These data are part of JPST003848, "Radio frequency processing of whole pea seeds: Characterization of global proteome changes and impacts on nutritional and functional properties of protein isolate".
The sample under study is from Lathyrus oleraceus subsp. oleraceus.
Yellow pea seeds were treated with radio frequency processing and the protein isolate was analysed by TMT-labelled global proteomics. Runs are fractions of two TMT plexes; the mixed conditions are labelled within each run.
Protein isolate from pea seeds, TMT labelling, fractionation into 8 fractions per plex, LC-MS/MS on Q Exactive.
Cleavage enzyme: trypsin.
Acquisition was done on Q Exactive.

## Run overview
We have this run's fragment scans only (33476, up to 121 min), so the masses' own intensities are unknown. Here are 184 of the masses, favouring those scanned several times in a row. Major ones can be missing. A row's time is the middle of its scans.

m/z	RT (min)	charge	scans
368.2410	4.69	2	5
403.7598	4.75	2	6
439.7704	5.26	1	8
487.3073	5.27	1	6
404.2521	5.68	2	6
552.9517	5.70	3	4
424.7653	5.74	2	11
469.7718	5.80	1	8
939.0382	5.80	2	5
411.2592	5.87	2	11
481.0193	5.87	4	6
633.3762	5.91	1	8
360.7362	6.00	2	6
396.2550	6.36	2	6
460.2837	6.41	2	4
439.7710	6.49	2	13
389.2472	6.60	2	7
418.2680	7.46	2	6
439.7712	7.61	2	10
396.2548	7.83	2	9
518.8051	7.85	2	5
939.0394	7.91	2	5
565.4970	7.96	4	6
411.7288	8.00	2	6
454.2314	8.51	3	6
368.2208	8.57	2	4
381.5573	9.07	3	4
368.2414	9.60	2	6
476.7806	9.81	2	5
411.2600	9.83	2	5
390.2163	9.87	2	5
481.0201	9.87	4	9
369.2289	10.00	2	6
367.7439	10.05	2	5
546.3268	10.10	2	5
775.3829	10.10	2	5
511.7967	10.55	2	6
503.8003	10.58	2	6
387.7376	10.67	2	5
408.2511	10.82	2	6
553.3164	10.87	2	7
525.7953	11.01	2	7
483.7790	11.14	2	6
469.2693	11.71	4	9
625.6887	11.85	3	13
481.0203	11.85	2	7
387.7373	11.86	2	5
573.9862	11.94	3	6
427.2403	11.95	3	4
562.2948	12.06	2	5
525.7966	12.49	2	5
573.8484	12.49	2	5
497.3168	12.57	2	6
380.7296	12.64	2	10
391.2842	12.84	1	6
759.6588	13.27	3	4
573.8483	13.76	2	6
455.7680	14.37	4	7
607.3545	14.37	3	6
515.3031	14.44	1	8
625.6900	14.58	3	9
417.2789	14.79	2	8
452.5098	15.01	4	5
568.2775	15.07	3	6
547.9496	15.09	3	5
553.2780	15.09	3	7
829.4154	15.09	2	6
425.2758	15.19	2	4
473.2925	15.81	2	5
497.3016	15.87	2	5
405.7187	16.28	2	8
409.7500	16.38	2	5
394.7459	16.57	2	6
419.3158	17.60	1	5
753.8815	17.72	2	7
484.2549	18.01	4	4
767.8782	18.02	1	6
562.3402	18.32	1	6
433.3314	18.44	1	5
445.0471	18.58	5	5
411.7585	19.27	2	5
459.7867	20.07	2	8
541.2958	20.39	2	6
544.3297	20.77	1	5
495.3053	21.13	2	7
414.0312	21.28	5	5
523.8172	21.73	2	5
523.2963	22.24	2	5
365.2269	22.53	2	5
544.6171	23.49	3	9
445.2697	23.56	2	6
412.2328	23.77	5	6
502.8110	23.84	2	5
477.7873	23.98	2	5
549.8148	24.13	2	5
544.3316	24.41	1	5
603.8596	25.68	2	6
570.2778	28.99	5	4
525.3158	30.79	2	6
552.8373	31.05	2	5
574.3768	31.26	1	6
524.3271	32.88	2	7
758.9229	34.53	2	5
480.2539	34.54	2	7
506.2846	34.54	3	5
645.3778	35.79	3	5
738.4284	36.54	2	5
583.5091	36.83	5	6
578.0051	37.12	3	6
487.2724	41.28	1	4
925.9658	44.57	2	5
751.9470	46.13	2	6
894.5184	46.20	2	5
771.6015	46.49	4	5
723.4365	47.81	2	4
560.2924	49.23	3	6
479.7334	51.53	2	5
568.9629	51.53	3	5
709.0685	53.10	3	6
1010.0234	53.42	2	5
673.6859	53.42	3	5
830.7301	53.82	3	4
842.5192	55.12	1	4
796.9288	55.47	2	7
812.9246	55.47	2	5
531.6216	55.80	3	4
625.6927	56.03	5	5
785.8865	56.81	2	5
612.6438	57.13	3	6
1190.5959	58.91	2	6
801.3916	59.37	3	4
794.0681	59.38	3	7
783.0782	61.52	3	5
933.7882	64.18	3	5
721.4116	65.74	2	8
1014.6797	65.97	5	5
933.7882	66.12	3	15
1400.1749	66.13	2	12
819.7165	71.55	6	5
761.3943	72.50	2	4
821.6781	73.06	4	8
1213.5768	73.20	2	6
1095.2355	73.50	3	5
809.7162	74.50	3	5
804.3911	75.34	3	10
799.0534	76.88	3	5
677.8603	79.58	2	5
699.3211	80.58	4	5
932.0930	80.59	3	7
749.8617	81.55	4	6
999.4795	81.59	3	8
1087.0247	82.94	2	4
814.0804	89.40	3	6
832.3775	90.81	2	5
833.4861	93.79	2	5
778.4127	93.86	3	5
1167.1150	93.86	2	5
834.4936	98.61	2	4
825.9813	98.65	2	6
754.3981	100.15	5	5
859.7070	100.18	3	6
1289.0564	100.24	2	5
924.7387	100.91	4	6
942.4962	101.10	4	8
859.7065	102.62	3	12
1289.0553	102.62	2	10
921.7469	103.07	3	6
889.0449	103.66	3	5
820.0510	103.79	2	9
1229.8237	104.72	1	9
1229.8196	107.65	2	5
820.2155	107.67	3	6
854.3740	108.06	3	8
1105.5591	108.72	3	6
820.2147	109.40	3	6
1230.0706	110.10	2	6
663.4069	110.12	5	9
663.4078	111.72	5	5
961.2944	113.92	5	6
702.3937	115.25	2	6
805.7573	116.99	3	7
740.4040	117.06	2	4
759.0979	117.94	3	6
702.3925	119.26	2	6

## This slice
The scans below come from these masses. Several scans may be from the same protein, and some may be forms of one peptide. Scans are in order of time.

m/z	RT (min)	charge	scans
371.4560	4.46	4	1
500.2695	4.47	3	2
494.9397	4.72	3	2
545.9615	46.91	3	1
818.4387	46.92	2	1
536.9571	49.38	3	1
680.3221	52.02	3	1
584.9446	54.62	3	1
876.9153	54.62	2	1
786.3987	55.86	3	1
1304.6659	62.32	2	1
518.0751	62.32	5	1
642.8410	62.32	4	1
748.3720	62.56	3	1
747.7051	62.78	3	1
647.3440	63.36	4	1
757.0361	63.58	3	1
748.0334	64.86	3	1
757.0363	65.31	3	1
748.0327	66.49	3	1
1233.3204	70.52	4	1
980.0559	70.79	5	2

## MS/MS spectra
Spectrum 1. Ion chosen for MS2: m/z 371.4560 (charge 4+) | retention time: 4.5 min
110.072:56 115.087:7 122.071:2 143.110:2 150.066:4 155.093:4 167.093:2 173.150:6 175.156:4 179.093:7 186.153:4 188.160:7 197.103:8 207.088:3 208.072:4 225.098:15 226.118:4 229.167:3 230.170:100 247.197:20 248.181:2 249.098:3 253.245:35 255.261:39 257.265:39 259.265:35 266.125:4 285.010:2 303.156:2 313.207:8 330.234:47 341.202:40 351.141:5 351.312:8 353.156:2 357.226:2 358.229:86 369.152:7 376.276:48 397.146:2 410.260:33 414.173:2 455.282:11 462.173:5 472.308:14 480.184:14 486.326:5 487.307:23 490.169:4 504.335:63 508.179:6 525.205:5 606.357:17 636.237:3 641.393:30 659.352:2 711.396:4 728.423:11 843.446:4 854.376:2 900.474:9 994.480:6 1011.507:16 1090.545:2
Rank 1: (tmt)-QPQGDSHQK(tmt)
Est. probability: 99%
Next best: none
Protein: a variant or close relative of Legumin J (LEGJ, P05692)
Peak assignments:
110.072 imm(H)
197.103 internal SH-CO
207.088 internal SH-H2O
225.098 internal SH
226.118 internal PQ
230.170 tag ion
266.125 internal HQ
330.234 a1
353.156 internal SHQ
358.229 b1
376.276 y1
397.146 internal GDSH
455.282 b2
486.326 y2-H2O
487.307 y2-NH3
504.335 y2
641.393 y3
711.396 y4-NH3
728.423 y4
843.446 y5
900.474 y6
1011.507 y7-NH3

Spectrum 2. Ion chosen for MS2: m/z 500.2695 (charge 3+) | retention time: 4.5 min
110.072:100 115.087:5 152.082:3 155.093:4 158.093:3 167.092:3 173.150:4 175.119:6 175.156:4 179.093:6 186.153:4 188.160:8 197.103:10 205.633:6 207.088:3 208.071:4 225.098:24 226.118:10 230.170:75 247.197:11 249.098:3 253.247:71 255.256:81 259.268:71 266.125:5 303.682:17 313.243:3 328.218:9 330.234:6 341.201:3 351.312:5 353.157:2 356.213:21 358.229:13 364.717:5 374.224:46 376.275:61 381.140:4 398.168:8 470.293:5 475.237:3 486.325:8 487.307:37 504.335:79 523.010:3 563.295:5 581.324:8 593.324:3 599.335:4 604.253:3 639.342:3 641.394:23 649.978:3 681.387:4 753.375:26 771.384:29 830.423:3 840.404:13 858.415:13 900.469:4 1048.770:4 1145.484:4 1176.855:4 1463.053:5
Rank 1: (tmt)-QP(ox)QGDSHQK(tmt)
Est. probability: 30%
Next best: none
Protein: a variant or close relative of Legumin J (LEGJ, P05692), if the peptide is right
Peak assignments:
110.072 imm(H)
197.103 internal SH-CO
207.088 internal SH-H2O
225.098 internal SH
230.170 tag ion
266.125 internal HQ
330.234 a1
353.157 internal SHQ
358.229 b1
364.717 y4++
376.275 y1
486.325 y2-H2O
487.307 y2-NH3
504.335 y2
581.324 b3-H2O
599.335 b3
641.394 y3
753.375 b5-H2O
771.384 b5
830.423 a6
840.404 b6-H2O
858.415 b6
900.469 y6

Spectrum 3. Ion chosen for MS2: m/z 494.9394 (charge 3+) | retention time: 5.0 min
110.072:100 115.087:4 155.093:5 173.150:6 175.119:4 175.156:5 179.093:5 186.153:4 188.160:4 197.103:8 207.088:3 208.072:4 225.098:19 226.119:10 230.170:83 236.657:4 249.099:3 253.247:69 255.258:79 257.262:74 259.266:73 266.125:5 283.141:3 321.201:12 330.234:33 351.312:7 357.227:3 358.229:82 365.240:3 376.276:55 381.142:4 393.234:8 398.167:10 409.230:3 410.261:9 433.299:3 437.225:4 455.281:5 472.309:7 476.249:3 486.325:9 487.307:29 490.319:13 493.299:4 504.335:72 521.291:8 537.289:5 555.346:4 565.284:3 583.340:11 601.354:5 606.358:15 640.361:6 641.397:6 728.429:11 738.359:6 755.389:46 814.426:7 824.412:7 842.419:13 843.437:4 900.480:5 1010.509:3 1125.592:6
Same neutral mass as scan 1, in a different charge state. Shared peaks include scan 1's b1, b2, y1, y2, y3, y4 and y6.
Rank 1: (tmt)-QPQGDSHQK(tmt)
Est. probability: 99%
Next best: none
Protein: a variant or close relative of Legumin J (LEGJ, P05692)
Peak assignments:
110.072 imm(H)
197.103 internal SH-CO
207.088 internal SH-H2O
225.098 internal SH
226.119 internal PQ
230.170 tag ion
266.125 internal HQ
283.141 internal PQG
321.201 y3++
330.234 a1
358.229 b1
376.276 y1
398.167 internal PQGD
455.281 b2
486.325 y2-H2O
487.307 y2-NH3
504.335 y2
555.346 a3
583.340 b3
640.361 b4
641.397 y3
728.429 y4
738.359 b5-NH3
755.389 b5
814.426 a6
824.412 b6-H2O
842.419 b6
900.480 y6
1125.592 y8

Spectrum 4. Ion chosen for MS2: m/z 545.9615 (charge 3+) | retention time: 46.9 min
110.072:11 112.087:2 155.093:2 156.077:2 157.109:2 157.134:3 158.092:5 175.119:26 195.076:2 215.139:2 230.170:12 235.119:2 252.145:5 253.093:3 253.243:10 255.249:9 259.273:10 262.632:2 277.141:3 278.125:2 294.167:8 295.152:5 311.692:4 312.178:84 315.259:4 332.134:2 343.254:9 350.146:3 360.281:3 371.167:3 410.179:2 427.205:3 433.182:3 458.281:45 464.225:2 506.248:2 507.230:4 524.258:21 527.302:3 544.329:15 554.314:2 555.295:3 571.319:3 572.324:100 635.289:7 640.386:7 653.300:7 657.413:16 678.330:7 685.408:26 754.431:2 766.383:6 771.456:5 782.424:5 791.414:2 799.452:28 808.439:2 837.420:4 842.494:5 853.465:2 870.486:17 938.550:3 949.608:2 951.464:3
Rank 1: (tmt)-LDNINALEPDHR
Est. probability: 99%
Next best: none
Protein: a variant or close relative of Legumin J (LEGJ, P05692)
Peak assignments:
110.072 imm(H)
112.087 imm(R-NH3)
157.109 y1-H2O
158.092 y1-NH3
175.119 y1
230.170 tag ion
253.093 internal DH
262.632 y4++
294.167 y2-H2O
295.152 y2-NH3
312.178 y2
315.259 a1
343.254 b1
350.146 internal PDH
410.179 y3-NH3
427.205 y3
458.281 b2
506.248 y4-H2O
507.230 y4-NH3
524.258 y4
544.329 a3
554.314 b3-H2O
555.295 b3-NH3
572.324 b3
635.289 y5-H2O
653.300 y5
657.413 a4
685.408 b4
766.383 y6
771.456 a5
782.424 b5-NH3
799.452 b5
837.420 y7
842.494 a6
853.465 b6-NH3
870.486 b6
951.464 y8

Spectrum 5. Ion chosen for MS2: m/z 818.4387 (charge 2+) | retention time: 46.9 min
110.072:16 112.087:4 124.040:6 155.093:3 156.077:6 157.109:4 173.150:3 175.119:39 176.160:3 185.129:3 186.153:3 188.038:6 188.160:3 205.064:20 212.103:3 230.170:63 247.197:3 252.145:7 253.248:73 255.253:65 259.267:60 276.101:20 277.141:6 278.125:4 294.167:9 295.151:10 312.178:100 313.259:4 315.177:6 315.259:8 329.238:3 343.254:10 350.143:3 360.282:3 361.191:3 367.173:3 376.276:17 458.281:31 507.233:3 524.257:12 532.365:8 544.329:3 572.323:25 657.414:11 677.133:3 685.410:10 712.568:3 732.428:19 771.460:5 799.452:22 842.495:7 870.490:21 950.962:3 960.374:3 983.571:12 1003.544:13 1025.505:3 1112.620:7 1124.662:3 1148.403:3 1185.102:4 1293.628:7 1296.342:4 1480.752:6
Same neutral mass as scan 4, at another charge and at about the same time. The peaks in common include that scan's b2, b3, b4, b5, b6, y1, y2 and y4.
Rank 1: (tmt)-LDNINALEPDHR
Est. probability: 99%
Next best: none
Protein: a variant or close relative of Legumin J (LEGJ, P05692)
Peak assignments:
110.072 imm(H)
112.087 imm(R-NH3)
157.109 y1-H2O
175.119 y1
230.170 tag ion
294.167 y2-H2O
295.151 y2-NH3
312.178 y2
315.259 a1
343.254 b1
350.143 internal PDH
458.281 b2
507.233 y4-NH3
524.257 y4
544.329 a3
572.323 b3
657.414 a4
685.410 b4
771.460 a5
799.452 b5
842.495 a6
870.490 b6
983.571 b7
1112.620 b8
1293.628 y11

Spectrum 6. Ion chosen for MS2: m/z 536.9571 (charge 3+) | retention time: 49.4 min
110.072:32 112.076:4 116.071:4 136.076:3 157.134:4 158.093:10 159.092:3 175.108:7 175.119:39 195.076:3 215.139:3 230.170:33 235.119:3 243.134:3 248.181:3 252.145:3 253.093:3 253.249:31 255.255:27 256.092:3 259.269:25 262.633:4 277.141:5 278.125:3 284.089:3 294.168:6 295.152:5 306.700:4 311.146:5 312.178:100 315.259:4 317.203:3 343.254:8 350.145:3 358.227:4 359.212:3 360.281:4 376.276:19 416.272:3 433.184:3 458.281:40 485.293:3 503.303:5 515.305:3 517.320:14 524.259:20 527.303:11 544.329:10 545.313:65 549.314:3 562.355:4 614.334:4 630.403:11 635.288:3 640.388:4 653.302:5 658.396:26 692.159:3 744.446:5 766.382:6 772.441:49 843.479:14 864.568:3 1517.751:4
Rank 1: (tmt)-LDSINALEPDHR
Est. probability: 99%
Next best: none
Protein: Legumin J (LEGJ, P05692)
Peak assignments:
110.072 imm(H)
158.093 y1-NH3
175.119 y1
215.139 internal LE-CO
230.170 tag ion
243.134 internal LE
253.093 internal DH
262.633 y4++
294.168 y2-H2O
295.152 y2-NH3
312.178 y2
315.259 a1
343.254 b1
350.145 internal PDH
458.281 b2
517.320 a3
524.259 y4
527.303 b3-H2O
545.313 b3
630.403 a4
635.288 y5-H2O
640.388 b4-H2O
653.302 y5
658.396 b4
744.446 a5
766.382 y6
772.441 b5
843.479 b6

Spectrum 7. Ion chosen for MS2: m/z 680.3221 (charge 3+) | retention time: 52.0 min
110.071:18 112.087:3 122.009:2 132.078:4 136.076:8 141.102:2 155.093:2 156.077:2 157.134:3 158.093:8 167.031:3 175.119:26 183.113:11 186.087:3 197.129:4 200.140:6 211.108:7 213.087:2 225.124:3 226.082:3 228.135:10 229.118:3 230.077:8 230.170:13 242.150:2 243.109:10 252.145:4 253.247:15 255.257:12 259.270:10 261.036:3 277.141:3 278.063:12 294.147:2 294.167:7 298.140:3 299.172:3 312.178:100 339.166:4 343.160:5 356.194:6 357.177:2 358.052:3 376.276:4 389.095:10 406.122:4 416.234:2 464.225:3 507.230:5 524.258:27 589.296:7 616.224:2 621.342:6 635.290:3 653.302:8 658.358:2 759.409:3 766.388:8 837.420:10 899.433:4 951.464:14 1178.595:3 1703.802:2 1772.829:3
Relative to scan 5, the neutral mass is about 403.08 Da heavier. The peaks in common include that scan's y1, y2 and y4.
Rank 1: LNQC[+45.9877]QLDNINALEPDHR
Est. probability: 90%
Next best: none
Protein: a variant or close relative of Legumin J (LEGJ, P05692)
Peak assignments:
110.071 imm(H)
112.087 imm(R-NH3)
158.093 y1-NH3
175.119 y1
186.087 internal NA
200.140 a2
211.108 b2-NH3
213.087 internal PD
228.135 b2
229.118 internal LD
230.077 internal DN
242.150 internal QL
243.109 internal NQ
278.063 internal QC[+45.9877]
294.167 y2-H2O
299.172 internal INA
312.178 y2
339.166 b3-NH3
343.160 internal LDN
356.194 b3
357.177 internal QLD
406.122 internal QC[+45.9877]Q
507.230 y4-NH3
524.258 y4
616.224 b5-NH3
635.290 y5-H2O
653.302 y5
766.388 y6
837.420 y7
951.464 y8
1178.595 y10

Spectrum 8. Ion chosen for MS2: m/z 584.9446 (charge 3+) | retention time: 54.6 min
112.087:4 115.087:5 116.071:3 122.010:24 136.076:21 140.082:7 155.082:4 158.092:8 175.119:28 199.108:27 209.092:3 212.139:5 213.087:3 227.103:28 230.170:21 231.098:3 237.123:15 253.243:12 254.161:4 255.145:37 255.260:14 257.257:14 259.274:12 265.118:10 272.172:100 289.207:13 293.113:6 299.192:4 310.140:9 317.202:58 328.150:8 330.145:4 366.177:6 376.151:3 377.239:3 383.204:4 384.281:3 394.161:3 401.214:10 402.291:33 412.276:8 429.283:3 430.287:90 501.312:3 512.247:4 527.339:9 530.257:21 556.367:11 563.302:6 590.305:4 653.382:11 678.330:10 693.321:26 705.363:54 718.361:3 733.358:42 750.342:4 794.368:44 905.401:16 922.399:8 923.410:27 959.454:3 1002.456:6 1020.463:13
Rank 1: [+229.1629]-SLPGC[+45.9877]PETYEEPR
Est. probability: 90%
Next best: none
Protein: a variant or close relative of Legumin J (LEGJ, P05692)
Peak assignments:
112.087 imm(R-NH3)
136.076 imm(Y)
155.082 internal PG
158.092 y1-NH3
175.119 y1
199.108 internal PE-CO
209.092 internal PE-H2O
213.087 internal ET-H2O
227.103 internal PE
230.170 tag ion
231.098 internal ET
237.123 internal TY-CO
254.161 y2-H2O
255.145 y2-NH3
265.118 internal TY
272.172 y2
289.207 a1
293.113 internal YE
310.140 internal PET-H2O
317.202 b1
328.150 internal PET
376.151 internal ETY-H2O
383.204 y3-H2O
394.161 internal ETY
401.214 y3
402.291 a2
412.276 b2-H2O
430.287 b2
512.247 y4-H2O
527.339 b3
530.257 y4
693.321 y5
705.363 a5
733.358 b5
794.368 y6
905.401 y7-H2O
923.410 y7
959.454 b7
1002.456 y8-H2O
1020.463 y8

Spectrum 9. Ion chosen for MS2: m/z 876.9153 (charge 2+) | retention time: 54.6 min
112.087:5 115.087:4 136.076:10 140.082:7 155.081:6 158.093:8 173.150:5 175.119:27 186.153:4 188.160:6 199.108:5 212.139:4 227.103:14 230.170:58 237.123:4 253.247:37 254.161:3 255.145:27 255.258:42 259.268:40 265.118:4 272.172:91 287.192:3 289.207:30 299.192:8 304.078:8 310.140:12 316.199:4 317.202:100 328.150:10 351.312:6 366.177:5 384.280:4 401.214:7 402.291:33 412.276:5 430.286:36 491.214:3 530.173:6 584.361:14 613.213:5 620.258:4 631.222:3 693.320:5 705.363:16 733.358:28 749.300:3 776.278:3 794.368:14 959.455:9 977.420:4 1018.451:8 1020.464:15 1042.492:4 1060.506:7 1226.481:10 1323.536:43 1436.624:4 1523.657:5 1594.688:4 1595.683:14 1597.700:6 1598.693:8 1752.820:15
Same neutral mass as scan 8, at another charge and at about the same time. Recurring here: scan 8's b5, b7, y1, y2, y3, y5, y6 and y8.
Rank 1: [+229.1629]-SLPGC[+45.9877]PETYEEPR
Est. probability: 90%
Next best: none
Protein: a variant or close relative of Legumin J (LEGJ, P05692)
Peak assignments:
112.087 imm(R-NH3)
136.076 imm(Y)
155.081 internal PG
158.093 y1-NH3
175.119 y1
199.108 internal PE-CO
227.103 internal PE
230.170 tag ion
237.123 internal TY-CO
254.161 y2-H2O
255.145 y2-NH3
265.118 internal TY
272.172 y2
289.207 a1
304.078 internal PGC[+45.9877]
310.140 internal PET-H2O
317.202 b1
328.150 internal PET
401.214 y3
402.291 a2
412.276 b2-H2O
430.286 b2
491.214 internal PETY
530.173 internal PGC[+45.9877]PE
584.361 b4
620.258 internal PETYE
631.222 internal PGC[+45.9877]PET
693.320 y5
705.363 a5
733.358 b5
749.300 internal PETYEE
794.368 y6
959.455 b7
1020.464 y8
1042.492 b8-H2O
1060.506 b8
1226.481 y10
1323.536 y11
1436.624 y12
1752.820 precursor

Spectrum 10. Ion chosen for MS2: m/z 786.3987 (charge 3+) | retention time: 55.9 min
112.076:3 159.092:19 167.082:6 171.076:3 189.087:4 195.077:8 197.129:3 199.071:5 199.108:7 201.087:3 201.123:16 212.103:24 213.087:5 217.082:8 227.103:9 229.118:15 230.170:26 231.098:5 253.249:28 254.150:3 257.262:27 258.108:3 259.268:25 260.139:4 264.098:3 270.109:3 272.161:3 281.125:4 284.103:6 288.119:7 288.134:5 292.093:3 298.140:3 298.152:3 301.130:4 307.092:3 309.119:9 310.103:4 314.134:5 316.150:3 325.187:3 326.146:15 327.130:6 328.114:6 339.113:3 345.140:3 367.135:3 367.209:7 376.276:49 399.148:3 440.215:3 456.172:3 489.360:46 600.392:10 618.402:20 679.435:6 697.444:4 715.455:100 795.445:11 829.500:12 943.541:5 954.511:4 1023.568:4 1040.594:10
Rank 1: VESEAGLTETWNPNNPELK(tmt)
Est. probability: 99%
Next best: none
Protein: a variant or close relative of Legumin J (LEGJ, P05692)
Peak assignments:
159.092 imm(W)
189.087 internal ES-CO
199.071 internal ES-H2O
199.108 internal PE-CO
201.087 internal EA
201.123 a2
212.103 internal NP
213.087 internal TE-H2O
217.082 internal ES
227.103 internal PE
229.118 b2
230.170 tag ion
231.098 internal TE
254.150 internal GLT-H2O
258.108 internal EAG
260.139 internal TW-CO
270.109 internal SEA-H2O
272.161 internal GLT
288.119 internal SEA
288.134 internal TW
298.140 b3-H2O
301.130 internal WN
316.150 b3
326.146 internal NPN
345.140 internal SEAG
376.276 y1
489.360 y2
600.392 y3-H2O
618.402 y3
697.444 y4-H2O
715.455 y4
829.500 y5
943.541 y6
1023.568 y7-NH3
1040.594 y7

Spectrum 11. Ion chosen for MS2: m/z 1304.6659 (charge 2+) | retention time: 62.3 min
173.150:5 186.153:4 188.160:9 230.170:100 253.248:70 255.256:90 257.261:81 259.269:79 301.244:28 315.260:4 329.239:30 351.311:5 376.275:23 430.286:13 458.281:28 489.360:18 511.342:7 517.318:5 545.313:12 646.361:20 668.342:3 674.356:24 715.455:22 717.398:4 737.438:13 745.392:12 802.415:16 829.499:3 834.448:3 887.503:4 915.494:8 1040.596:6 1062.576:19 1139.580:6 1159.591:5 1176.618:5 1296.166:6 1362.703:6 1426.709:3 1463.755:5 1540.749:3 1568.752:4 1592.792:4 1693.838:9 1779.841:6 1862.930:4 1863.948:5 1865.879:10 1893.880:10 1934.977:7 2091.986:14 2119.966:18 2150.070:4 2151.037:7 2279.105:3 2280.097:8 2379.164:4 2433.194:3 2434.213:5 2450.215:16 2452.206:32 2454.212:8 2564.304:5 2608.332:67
Rank 1: not identified

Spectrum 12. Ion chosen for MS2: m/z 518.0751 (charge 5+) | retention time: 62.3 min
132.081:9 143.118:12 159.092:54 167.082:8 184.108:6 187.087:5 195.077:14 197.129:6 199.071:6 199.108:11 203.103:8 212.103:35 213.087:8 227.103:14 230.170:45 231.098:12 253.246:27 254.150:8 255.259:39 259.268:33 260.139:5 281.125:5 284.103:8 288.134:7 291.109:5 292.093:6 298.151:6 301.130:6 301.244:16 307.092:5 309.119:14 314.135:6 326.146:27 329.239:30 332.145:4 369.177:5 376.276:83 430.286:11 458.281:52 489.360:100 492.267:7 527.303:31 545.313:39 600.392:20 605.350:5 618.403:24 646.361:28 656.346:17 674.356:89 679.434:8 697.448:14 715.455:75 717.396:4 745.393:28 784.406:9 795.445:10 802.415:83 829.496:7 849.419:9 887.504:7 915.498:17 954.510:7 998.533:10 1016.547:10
Relative to scan 10, this peptide measures about 229.16 Da heavier. The peaks in common include scan 10's y1, y2, y3, y4 and y5. Moved by the same mass: that scan's b2 to 458.281, b3 to 545.313.
Rank 1: (tmt)-VESEAGLTETWNPNNPELK(tmt)
Est. probability: 99%
Next best: none
Protein: a variant or close relative of Legumin J (LEGJ, P05692)
Peak assignments:
159.092 imm(W)
184.108 internal NP-CO
199.108 internal PE-CO
203.103 internal TE-CO
212.103 internal NP
213.087 internal TE-H2O
227.103 internal PE
230.170 tag ion
231.098 internal TE
260.139 internal TW-CO
288.134 internal TW
301.130 internal WN
301.244 a1
314.135 internal TET-H2O
326.146 internal NPN
329.239 b1
332.145 internal TET
376.276 y1
430.286 a2
458.281 b2
489.360 y2
527.303 b3-H2O
545.313 b3
600.392 y3-H2O
618.403 y3
646.361 a4
656.346 b4-H2O
674.356 b4
697.448 y4-H2O
715.455 y4
717.396 a5
745.393 b5
784.406 b6-H2O
802.415 b6
829.496 y5
887.504 a7
915.498 b7
998.533 b8-H2O
1016.547 b8

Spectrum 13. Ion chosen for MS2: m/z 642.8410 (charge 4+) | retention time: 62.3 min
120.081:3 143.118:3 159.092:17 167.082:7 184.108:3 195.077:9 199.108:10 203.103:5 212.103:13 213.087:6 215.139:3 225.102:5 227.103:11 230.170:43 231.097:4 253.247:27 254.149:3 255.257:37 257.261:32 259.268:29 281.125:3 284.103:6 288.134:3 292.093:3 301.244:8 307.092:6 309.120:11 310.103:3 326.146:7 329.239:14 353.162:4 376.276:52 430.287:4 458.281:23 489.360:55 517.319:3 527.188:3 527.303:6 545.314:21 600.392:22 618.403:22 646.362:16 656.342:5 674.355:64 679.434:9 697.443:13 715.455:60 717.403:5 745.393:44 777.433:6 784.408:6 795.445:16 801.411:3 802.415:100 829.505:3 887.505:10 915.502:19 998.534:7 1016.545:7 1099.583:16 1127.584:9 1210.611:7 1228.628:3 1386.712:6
Compared with scan 12, this peptide measures about 18.00 Da lighter. Shared peaks include scan 12's b6, b7, b8, y1, y2, y3, y4 and y5.
Rank 1: (tmt)-VESEAGLTET(-h2o)WNPNNPELK(tmt)
Est. probability: 55%
Next best: (tmt)-VESEAGLTE(-h2o)TWNPNNPELK(tmt), probability 25%; (tmt)-VESEAGLT(-h2o)ETWNPNNPELK(tmt), probability 5%
The peaks do not settle the modification site.
Protein: a variant or close relative of Legumin J (LEGJ, P05692)
Peak assignments (top candidate):
159.092 imm(W)
184.108 internal NP-CO
195.077 internal ET(-h2o)-H2O
199.108 internal PE-CO
203.103 internal TE-CO
212.103 internal NP
213.087 internal ET(-h2o)
215.139 internal LT
227.103 internal PE
230.170 tag ion
231.097 internal TE
301.244 a1
326.146 internal NPN
329.239 b1
376.276 y1
430.287 a2
458.281 b2
489.360 y2
517.319 a3
527.303 b3-H2O
545.314 b3
600.392 y3-H2O
618.403 y3
646.362 a4
656.342 b4-H2O
674.355 b4
697.443 y4-H2O
715.455 y4
717.403 a5
745.393 b5
784.408 b6-H2O
802.415 b6
829.505 y5
887.505 a7
915.502 b7
998.534 b8-H2O
1016.545 b8
1127.584 b9-H2O
1210.611 b10-H2O
1228.628 b10

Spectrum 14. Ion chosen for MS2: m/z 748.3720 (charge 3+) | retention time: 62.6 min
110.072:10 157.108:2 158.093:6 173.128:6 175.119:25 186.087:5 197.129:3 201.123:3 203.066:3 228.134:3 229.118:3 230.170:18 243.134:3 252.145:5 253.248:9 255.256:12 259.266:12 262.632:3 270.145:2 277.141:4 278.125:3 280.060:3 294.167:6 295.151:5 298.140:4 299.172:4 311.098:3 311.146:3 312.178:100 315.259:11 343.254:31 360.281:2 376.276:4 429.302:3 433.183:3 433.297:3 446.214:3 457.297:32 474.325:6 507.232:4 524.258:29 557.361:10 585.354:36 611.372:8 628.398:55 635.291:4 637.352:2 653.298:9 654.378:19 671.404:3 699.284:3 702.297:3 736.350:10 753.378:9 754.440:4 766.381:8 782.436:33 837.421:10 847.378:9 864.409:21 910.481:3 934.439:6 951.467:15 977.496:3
Rank 1: [+229.1629]-LNQC[+47.9847]QLDSINALEPDHR
Est. probability: 40%
Next best: none
Protein: Legumin J (LEGJ, P05692), if the peptide is right
Peak assignments:
110.072 imm(H)
157.108 y1-H2O
158.093 y1-NH3
173.128 internal SI-CO
175.119 y1
186.087 internal NA
201.123 internal SI
203.066 internal DS
228.134 internal IN
229.118 internal LD
230.170 tag ion
243.134 internal LE
262.632 y4++
280.060 internal QC[+47.9847]
294.167 y2-H2O
295.151 y2-NH3
299.172 internal INA
312.178 y2
315.259 a1
343.254 b1
429.302 a2
457.297 b2
507.232 y4-NH3
524.258 y4
557.361 a3
585.354 b3
635.291 y5-H2O
653.298 y5
736.350 b4
766.381 y6
837.421 y7
847.378 b5-NH3
864.409 b5
934.439 y8-NH3
951.467 y8
977.496 b6

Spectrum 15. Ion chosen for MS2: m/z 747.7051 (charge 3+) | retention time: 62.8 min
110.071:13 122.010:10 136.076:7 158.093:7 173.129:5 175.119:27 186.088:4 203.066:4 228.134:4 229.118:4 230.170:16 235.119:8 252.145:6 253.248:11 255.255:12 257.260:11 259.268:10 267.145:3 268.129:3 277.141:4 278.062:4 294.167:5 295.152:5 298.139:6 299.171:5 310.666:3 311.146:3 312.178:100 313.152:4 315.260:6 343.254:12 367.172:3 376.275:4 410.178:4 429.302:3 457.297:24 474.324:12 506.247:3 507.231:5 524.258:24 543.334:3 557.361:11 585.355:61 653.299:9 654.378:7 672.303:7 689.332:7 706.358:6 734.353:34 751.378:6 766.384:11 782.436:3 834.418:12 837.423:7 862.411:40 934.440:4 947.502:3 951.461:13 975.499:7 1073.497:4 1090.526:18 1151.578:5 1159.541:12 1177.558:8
Relative to scan 6, this peptide measures about 632.24 Da heavier. Shared peaks include scan 6's b1, y1, y2, y4, y5 and y6. Moved by the same mass: that scan's b2 to 1090.526 (b7 here), b3 to 1177.558 (b8 here).
Rank 1: [+229.1629]-LNQC[+45.9877]QLDSINALEPDHR
Est. probability: 90%
Next best: none
Protein: Legumin J (LEGJ, P05692)
Peak assignments:
110.071 imm(H)
158.093 y1-NH3
175.119 y1
186.088 internal NA
203.066 internal DS
228.134 internal IN
229.118 internal LD
230.170 tag ion
278.062 internal QC[+45.9877]
294.167 y2-H2O
295.152 y2-NH3
299.171 internal INA
312.178 y2
315.260 a1
343.254 b1
410.178 y3-NH3
429.302 a2
457.297 b2
506.247 y4-H2O
507.231 y4-NH3
524.258 y4
557.361 a3
585.355 b3
653.299 y5
706.358 a4
734.353 b4
766.384 y6
834.418 a5
837.423 y7
862.411 b5
934.440 y8-NH3
947.502 a6
951.461 y8
975.499 b6
1073.497 b7-NH3
1090.526 b7
1151.578 y10
1159.541 b8-H2O
1177.558 b8

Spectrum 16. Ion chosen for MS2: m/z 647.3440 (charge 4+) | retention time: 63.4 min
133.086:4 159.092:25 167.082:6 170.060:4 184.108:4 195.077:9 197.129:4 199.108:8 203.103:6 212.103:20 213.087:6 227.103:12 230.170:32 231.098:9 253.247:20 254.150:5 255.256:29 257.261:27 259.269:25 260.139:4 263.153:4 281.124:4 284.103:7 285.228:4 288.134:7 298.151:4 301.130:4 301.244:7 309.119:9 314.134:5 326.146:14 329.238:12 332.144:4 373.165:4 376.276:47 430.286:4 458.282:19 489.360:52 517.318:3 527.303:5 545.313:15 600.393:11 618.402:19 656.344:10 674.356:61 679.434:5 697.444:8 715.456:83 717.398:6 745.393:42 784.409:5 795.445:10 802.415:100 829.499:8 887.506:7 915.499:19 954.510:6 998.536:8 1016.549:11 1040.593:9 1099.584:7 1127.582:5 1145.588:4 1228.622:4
Same neutral mass as scan 12, at another charge. Shared peaks include that scan's b6, b7, b8, y1, y2, y3, y4 and y5.
Rank 1: (tmt)-VESEAGLTETWNPNNPELK(tmt)
Est. probability: 99%
Next best: none
Protein: a variant or close relative of Legumin J (LEGJ, P05692)
Peak assignments:
159.092 imm(W)
184.108 internal NP-CO
199.108 internal PE-CO
203.103 internal TE-CO
212.103 internal NP
213.087 internal TE-H2O
227.103 internal PE
230.170 tag ion
231.098 internal TE
260.139 internal TW-CO
288.134 internal TW
301.130 internal WN
301.244 a1
314.134 internal TET-H2O
326.146 internal NPN
329.238 b1
332.144 internal TET
376.276 y1
430.286 a2
458.282 b2
489.360 y2
517.318 a3
527.303 b3-H2O
545.313 b3
600.393 y3-H2O
618.402 y3
656.344 b4-H2O
674.356 b4
697.444 y4-H2O
715.456 y4
717.398 a5
745.393 b5
784.409 b6-H2O
802.415 b6
829.499 y5
887.506 a7
915.499 b7
998.536 b8-H2O
1016.549 b8
1040.593 y7
1127.582 b9-H2O
1145.588 b9
1228.622 b10-H2O

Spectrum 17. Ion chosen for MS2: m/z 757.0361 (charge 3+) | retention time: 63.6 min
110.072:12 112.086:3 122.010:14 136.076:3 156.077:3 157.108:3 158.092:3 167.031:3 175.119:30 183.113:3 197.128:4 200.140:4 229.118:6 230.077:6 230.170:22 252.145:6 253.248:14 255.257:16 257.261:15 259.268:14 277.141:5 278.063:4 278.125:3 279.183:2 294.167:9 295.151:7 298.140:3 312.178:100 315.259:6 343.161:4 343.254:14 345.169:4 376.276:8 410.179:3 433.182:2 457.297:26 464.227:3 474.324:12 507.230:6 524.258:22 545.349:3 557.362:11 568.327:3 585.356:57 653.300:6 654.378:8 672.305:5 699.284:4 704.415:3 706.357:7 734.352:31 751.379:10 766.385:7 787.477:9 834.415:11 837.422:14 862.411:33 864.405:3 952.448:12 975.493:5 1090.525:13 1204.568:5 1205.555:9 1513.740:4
Compared with scan 7, the neutral mass is about 230.14 Da heavier. Shared peaks include scan 7's y1, y2, y4, y5, y6 and y7.
Rank 1: [+229.1629]-LNQC[+45.9877]QLDNIN[+0.9840]ALEPDHR
Est. probability: 90%
Next best: none
Protein: a variant or close relative of Legumin J (LEGJ, P05692)
Peak assignments:
110.072 imm(H)
112.086 imm(R-NH3)
157.108 y1-H2O
158.092 y1-NH3
175.119 y1
229.118 internal LD
230.077 internal DN
230.170 tag ion
278.063 internal QC[+45.9877]
294.167 y2-H2O
295.151 y2-NH3
312.178 y2
315.259 a1
343.161 internal LDN
343.254 b1
410.179 y3-NH3
457.297 b2
507.230 y4-NH3
524.258 y4
557.362 a3
568.327 b3-NH3
585.356 b3
653.300 y5
706.357 a4
734.352 b4
766.385 y6
834.415 a5
837.422 y7
862.411 b5
952.448 y8
975.493 b6
1090.525 b7
1204.568 b8

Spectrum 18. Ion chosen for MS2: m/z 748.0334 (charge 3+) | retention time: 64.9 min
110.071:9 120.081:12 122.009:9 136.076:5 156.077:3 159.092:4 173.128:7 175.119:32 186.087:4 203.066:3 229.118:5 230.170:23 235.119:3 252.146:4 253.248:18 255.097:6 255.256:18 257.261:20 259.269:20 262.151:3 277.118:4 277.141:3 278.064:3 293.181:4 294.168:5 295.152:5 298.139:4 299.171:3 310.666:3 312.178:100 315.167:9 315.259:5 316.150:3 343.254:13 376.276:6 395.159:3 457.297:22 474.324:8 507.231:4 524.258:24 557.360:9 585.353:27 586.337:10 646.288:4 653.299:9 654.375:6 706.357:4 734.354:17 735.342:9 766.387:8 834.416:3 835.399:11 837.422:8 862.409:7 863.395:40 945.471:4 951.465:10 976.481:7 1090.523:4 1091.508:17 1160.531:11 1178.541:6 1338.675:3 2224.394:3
Against scan 15, the neutral mass is about 0.98 Da heavier. The peaks in common include scan 15's b4, y1, y2, y4, y5, y6, y7 and y8. Moved by the same mass: scan 15's b5 to 863.395, b6 to 976.481, b7 to 1091.508, b8 to 1178.541.
Rank 1: [+229.1629]-LNQC[+45.9877]Q[+0.9840]LDSINALEPDHR
Est. probability: 85%
Next best: none
Protein: Legumin J (LEGJ, P05692)
Peak assignments:
110.071 imm(H)
175.119 y1
186.087 internal NA
203.066 internal DS
229.118 internal LD
230.170 tag ion
278.064 internal QC[+45.9877]
294.168 y2-H2O
295.152 y2-NH3
298.139 internal LDS-H2O
299.171 internal INA
312.178 y2
315.167 internal SIN
315.259 a1
316.150 internal LDS
343.254 b1
457.297 b2
507.231 y4-NH3
524.258 y4
557.360 a3
585.353 b3
653.299 y5
706.357 a4
734.354 b4
766.387 y6
835.399 a5
837.422 y7
863.395 b5
951.465 y8
976.481 b6
1091.508 b7
1160.531 b8-H2O
1178.541 b8

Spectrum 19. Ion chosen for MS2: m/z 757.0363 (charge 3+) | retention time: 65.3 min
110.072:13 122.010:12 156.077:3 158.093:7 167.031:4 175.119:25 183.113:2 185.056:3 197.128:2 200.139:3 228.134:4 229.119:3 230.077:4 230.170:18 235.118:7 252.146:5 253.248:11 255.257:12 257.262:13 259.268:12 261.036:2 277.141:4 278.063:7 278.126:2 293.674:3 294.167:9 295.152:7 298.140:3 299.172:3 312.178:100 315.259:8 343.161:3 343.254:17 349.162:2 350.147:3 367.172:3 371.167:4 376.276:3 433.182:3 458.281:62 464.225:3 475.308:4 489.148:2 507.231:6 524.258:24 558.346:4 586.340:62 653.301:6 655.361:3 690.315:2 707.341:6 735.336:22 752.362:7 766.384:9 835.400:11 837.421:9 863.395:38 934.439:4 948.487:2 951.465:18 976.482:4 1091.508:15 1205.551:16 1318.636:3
The same precursor as scan 17, but 2 min later. A modification may sit on another residue here, which would move the fragments between the two sites. The peaks in common include scan 17's b1, y1, y2, y4, y5, y6 and y7.
Rank 1: [+229.1629]-LN[+0.9840]QC[+45.9877]QLDNINALEPDHR
Est. probability: 90%
Next best: none
Protein: a variant or close relative of Legumin J (LEGJ, P05692)
Peak assignments:
110.072 imm(H)
158.093 y1-NH3
175.119 y1
200.139 internal NI-CO
228.134 internal NI
229.119 internal LD
230.077 internal DN
230.170 tag ion
278.063 internal QC[+45.9877]
294.167 y2-H2O
295.152 y2-NH3
299.172 internal INA
312.178 y2
315.259 a1
343.161 internal LDN
343.254 b1
350.147 internal PDH
458.281 b2
507.231 y4-NH3
524.258 y4
558.346 a3
586.340 b3
653.301 y5
707.341 a4
735.336 b4
766.384 y6
835.400 a5
837.421 y7
863.395 b5
934.439 y8-NH3
948.487 a6
951.465 y8
976.482 b6
1091.508 b7
1205.551 b8
1318.636 b9

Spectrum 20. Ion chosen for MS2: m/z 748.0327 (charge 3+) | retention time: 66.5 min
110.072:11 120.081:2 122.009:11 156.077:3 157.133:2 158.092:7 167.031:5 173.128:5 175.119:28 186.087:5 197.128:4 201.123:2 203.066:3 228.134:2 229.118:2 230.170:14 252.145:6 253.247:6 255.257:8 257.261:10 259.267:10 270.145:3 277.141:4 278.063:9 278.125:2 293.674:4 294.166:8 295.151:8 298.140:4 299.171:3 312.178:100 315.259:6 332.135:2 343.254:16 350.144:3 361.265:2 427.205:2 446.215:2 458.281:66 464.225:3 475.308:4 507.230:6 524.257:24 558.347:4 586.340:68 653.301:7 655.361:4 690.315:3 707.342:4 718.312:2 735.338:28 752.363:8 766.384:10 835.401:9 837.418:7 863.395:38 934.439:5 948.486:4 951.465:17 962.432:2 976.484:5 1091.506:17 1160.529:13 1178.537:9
The same precursor as scan 18, but 2 min later. A modification may sit on another residue here, which would move the fragments between the two sites. Recurring here: that scan's b8, y1, y2, y4, y5, y6, y7 and y8.
Rank 1: [+229.1629]-LN[+0.9840]QC[+45.9877]QLDSINALEPDHR
Est. probability: 90%
Next best: none
Protein: Legumin J (LEGJ, P05692)
Peak assignments:
110.072 imm(H)
158.092 y1-NH3
173.128 internal SI-CO
175.119 y1
186.087 internal NA
201.123 internal SI
203.066 internal DS
228.134 internal IN
229.118 internal LD
230.170 tag ion
278.063 internal QC[+45.9877]
294.166 y2-H2O
295.151 y2-NH3
299.171 internal INA
312.178 y2
315.259 a1
343.254 b1
350.144 internal PDH
427.205 y3
458.281 b2
507.230 y4-NH3
524.257 y4
558.347 a3
586.340 b3
653.301 y5
707.342 a4
718.312 b4-NH3
735.338 b4
766.384 y6
835.401 a5
837.418 y7
863.395 b5
934.439 y8-NH3
948.486 a6
951.465 y8
976.484 b6
1091.506 b7
1160.529 b8-H2O
1178.537 b8

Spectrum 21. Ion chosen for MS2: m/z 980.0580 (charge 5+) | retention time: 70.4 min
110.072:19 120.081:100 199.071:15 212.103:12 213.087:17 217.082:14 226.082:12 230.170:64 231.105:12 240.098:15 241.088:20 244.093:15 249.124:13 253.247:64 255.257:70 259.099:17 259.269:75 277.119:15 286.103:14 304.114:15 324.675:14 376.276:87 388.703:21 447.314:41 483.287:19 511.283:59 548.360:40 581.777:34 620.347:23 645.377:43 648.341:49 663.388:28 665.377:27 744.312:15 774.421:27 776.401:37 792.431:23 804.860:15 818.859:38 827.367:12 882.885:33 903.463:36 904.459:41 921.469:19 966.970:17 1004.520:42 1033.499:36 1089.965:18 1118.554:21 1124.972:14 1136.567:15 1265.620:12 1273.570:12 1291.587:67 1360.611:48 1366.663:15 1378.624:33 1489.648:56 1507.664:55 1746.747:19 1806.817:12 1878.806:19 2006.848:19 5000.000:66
Rank 1: no reliable match

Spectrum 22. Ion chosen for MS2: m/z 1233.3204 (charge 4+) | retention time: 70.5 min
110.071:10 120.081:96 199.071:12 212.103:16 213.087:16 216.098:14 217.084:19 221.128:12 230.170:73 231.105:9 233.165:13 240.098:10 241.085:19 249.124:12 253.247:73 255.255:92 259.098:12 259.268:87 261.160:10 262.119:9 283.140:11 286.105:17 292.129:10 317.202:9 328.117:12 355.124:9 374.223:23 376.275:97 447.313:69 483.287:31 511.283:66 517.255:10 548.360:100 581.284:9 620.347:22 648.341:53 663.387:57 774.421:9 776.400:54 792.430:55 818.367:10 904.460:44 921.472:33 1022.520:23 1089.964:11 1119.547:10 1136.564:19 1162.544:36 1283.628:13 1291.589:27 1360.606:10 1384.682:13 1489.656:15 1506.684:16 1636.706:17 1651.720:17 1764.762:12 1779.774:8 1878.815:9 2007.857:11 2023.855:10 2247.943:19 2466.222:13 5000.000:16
Rank 1: not identified

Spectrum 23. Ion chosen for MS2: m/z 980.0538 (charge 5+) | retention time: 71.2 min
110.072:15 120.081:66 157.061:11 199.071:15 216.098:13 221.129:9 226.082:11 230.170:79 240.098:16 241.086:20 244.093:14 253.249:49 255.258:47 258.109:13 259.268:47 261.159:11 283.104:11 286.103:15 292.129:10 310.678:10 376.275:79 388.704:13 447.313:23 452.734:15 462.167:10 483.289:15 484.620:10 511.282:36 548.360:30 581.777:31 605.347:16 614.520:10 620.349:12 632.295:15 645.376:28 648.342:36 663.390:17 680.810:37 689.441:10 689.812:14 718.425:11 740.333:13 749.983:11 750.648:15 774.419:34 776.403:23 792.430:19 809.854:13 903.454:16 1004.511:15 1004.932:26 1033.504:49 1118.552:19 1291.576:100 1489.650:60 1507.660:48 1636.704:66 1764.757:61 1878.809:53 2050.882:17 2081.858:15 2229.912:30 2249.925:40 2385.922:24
Rank 1: no reliable match

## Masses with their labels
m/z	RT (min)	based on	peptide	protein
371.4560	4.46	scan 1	(tmt)-QPQGDSHQK(tmt)	a variant or close relative of LEGJ
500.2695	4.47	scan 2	(tmt)-QP(ox)QGDSHQK(tmt) (only a guess)	a variant or close relative of LEGJ, if the peptide is right
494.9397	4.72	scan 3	(tmt)-QPQGDSHQK(tmt)	a variant or close relative of LEGJ
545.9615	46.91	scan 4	(tmt)-LDNINALEPDHR	a variant or close relative of LEGJ
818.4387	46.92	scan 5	(tmt)-LDNINALEPDHR	a variant or close relative of LEGJ
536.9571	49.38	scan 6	(tmt)-LDSINALEPDHR	LEGJ
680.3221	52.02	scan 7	LNQC[+45.9877]QLDNINALEPDHR	a variant or close relative of LEGJ
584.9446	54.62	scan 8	[+229.1629]-SLPGC[+45.9877]PETYEEPR	a variant or close relative of LEGJ
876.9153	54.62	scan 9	[+229.1629]-SLPGC[+45.9877]PETYEEPR	a variant or close relative of LEGJ
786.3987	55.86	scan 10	VESEAGLTETWNPNNPELK(tmt)	a variant or close relative of LEGJ
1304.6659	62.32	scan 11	no label	-
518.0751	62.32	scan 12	(tmt)-VESEAGLTETWNPNNPELK(tmt)	a variant or close relative of LEGJ
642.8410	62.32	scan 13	(tmt)-VESEAGLTET(-h2o)WNPNNPELK(tmt) (site uncertain)	a variant or close relative of LEGJ
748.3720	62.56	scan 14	[+229.1629]-LNQC[+47.9847]QLDSINALEPDHR (only a guess)	LEGJ, if the peptide is right
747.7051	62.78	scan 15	[+229.1629]-LNQC[+45.9877]QLDSINALEPDHR	LEGJ
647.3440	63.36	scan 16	(tmt)-VESEAGLTETWNPNNPELK(tmt)	a variant or close relative of LEGJ
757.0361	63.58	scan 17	[+229.1629]-LNQC[+45.9877]QLDNIN[+0.9840]ALEPDHR	a variant or close relative of LEGJ
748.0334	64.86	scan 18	[+229.1629]-LNQC[+45.9877]Q[+0.9840]LDSINALEPDHR	LEGJ
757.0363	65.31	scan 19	[+229.1629]-LN[+0.9840]QC[+45.9877]QLDNINALEPDHR	a variant or close relative of LEGJ
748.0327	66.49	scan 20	[+229.1629]-LN[+0.9840]QC[+45.9877]QLDSINALEPDHR	LEGJ
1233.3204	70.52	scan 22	no label	-
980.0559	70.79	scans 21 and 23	no label	-

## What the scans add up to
- Scans 1, 3, 4, 5, 6, 7, 8, 9, 10, 12, 13, 15, 16, 17, 18, 19 and 20: 7 peptides of Legumin J (LEGJ, P05692) or of its close relatives. Scans 2 and 14 may belong here too.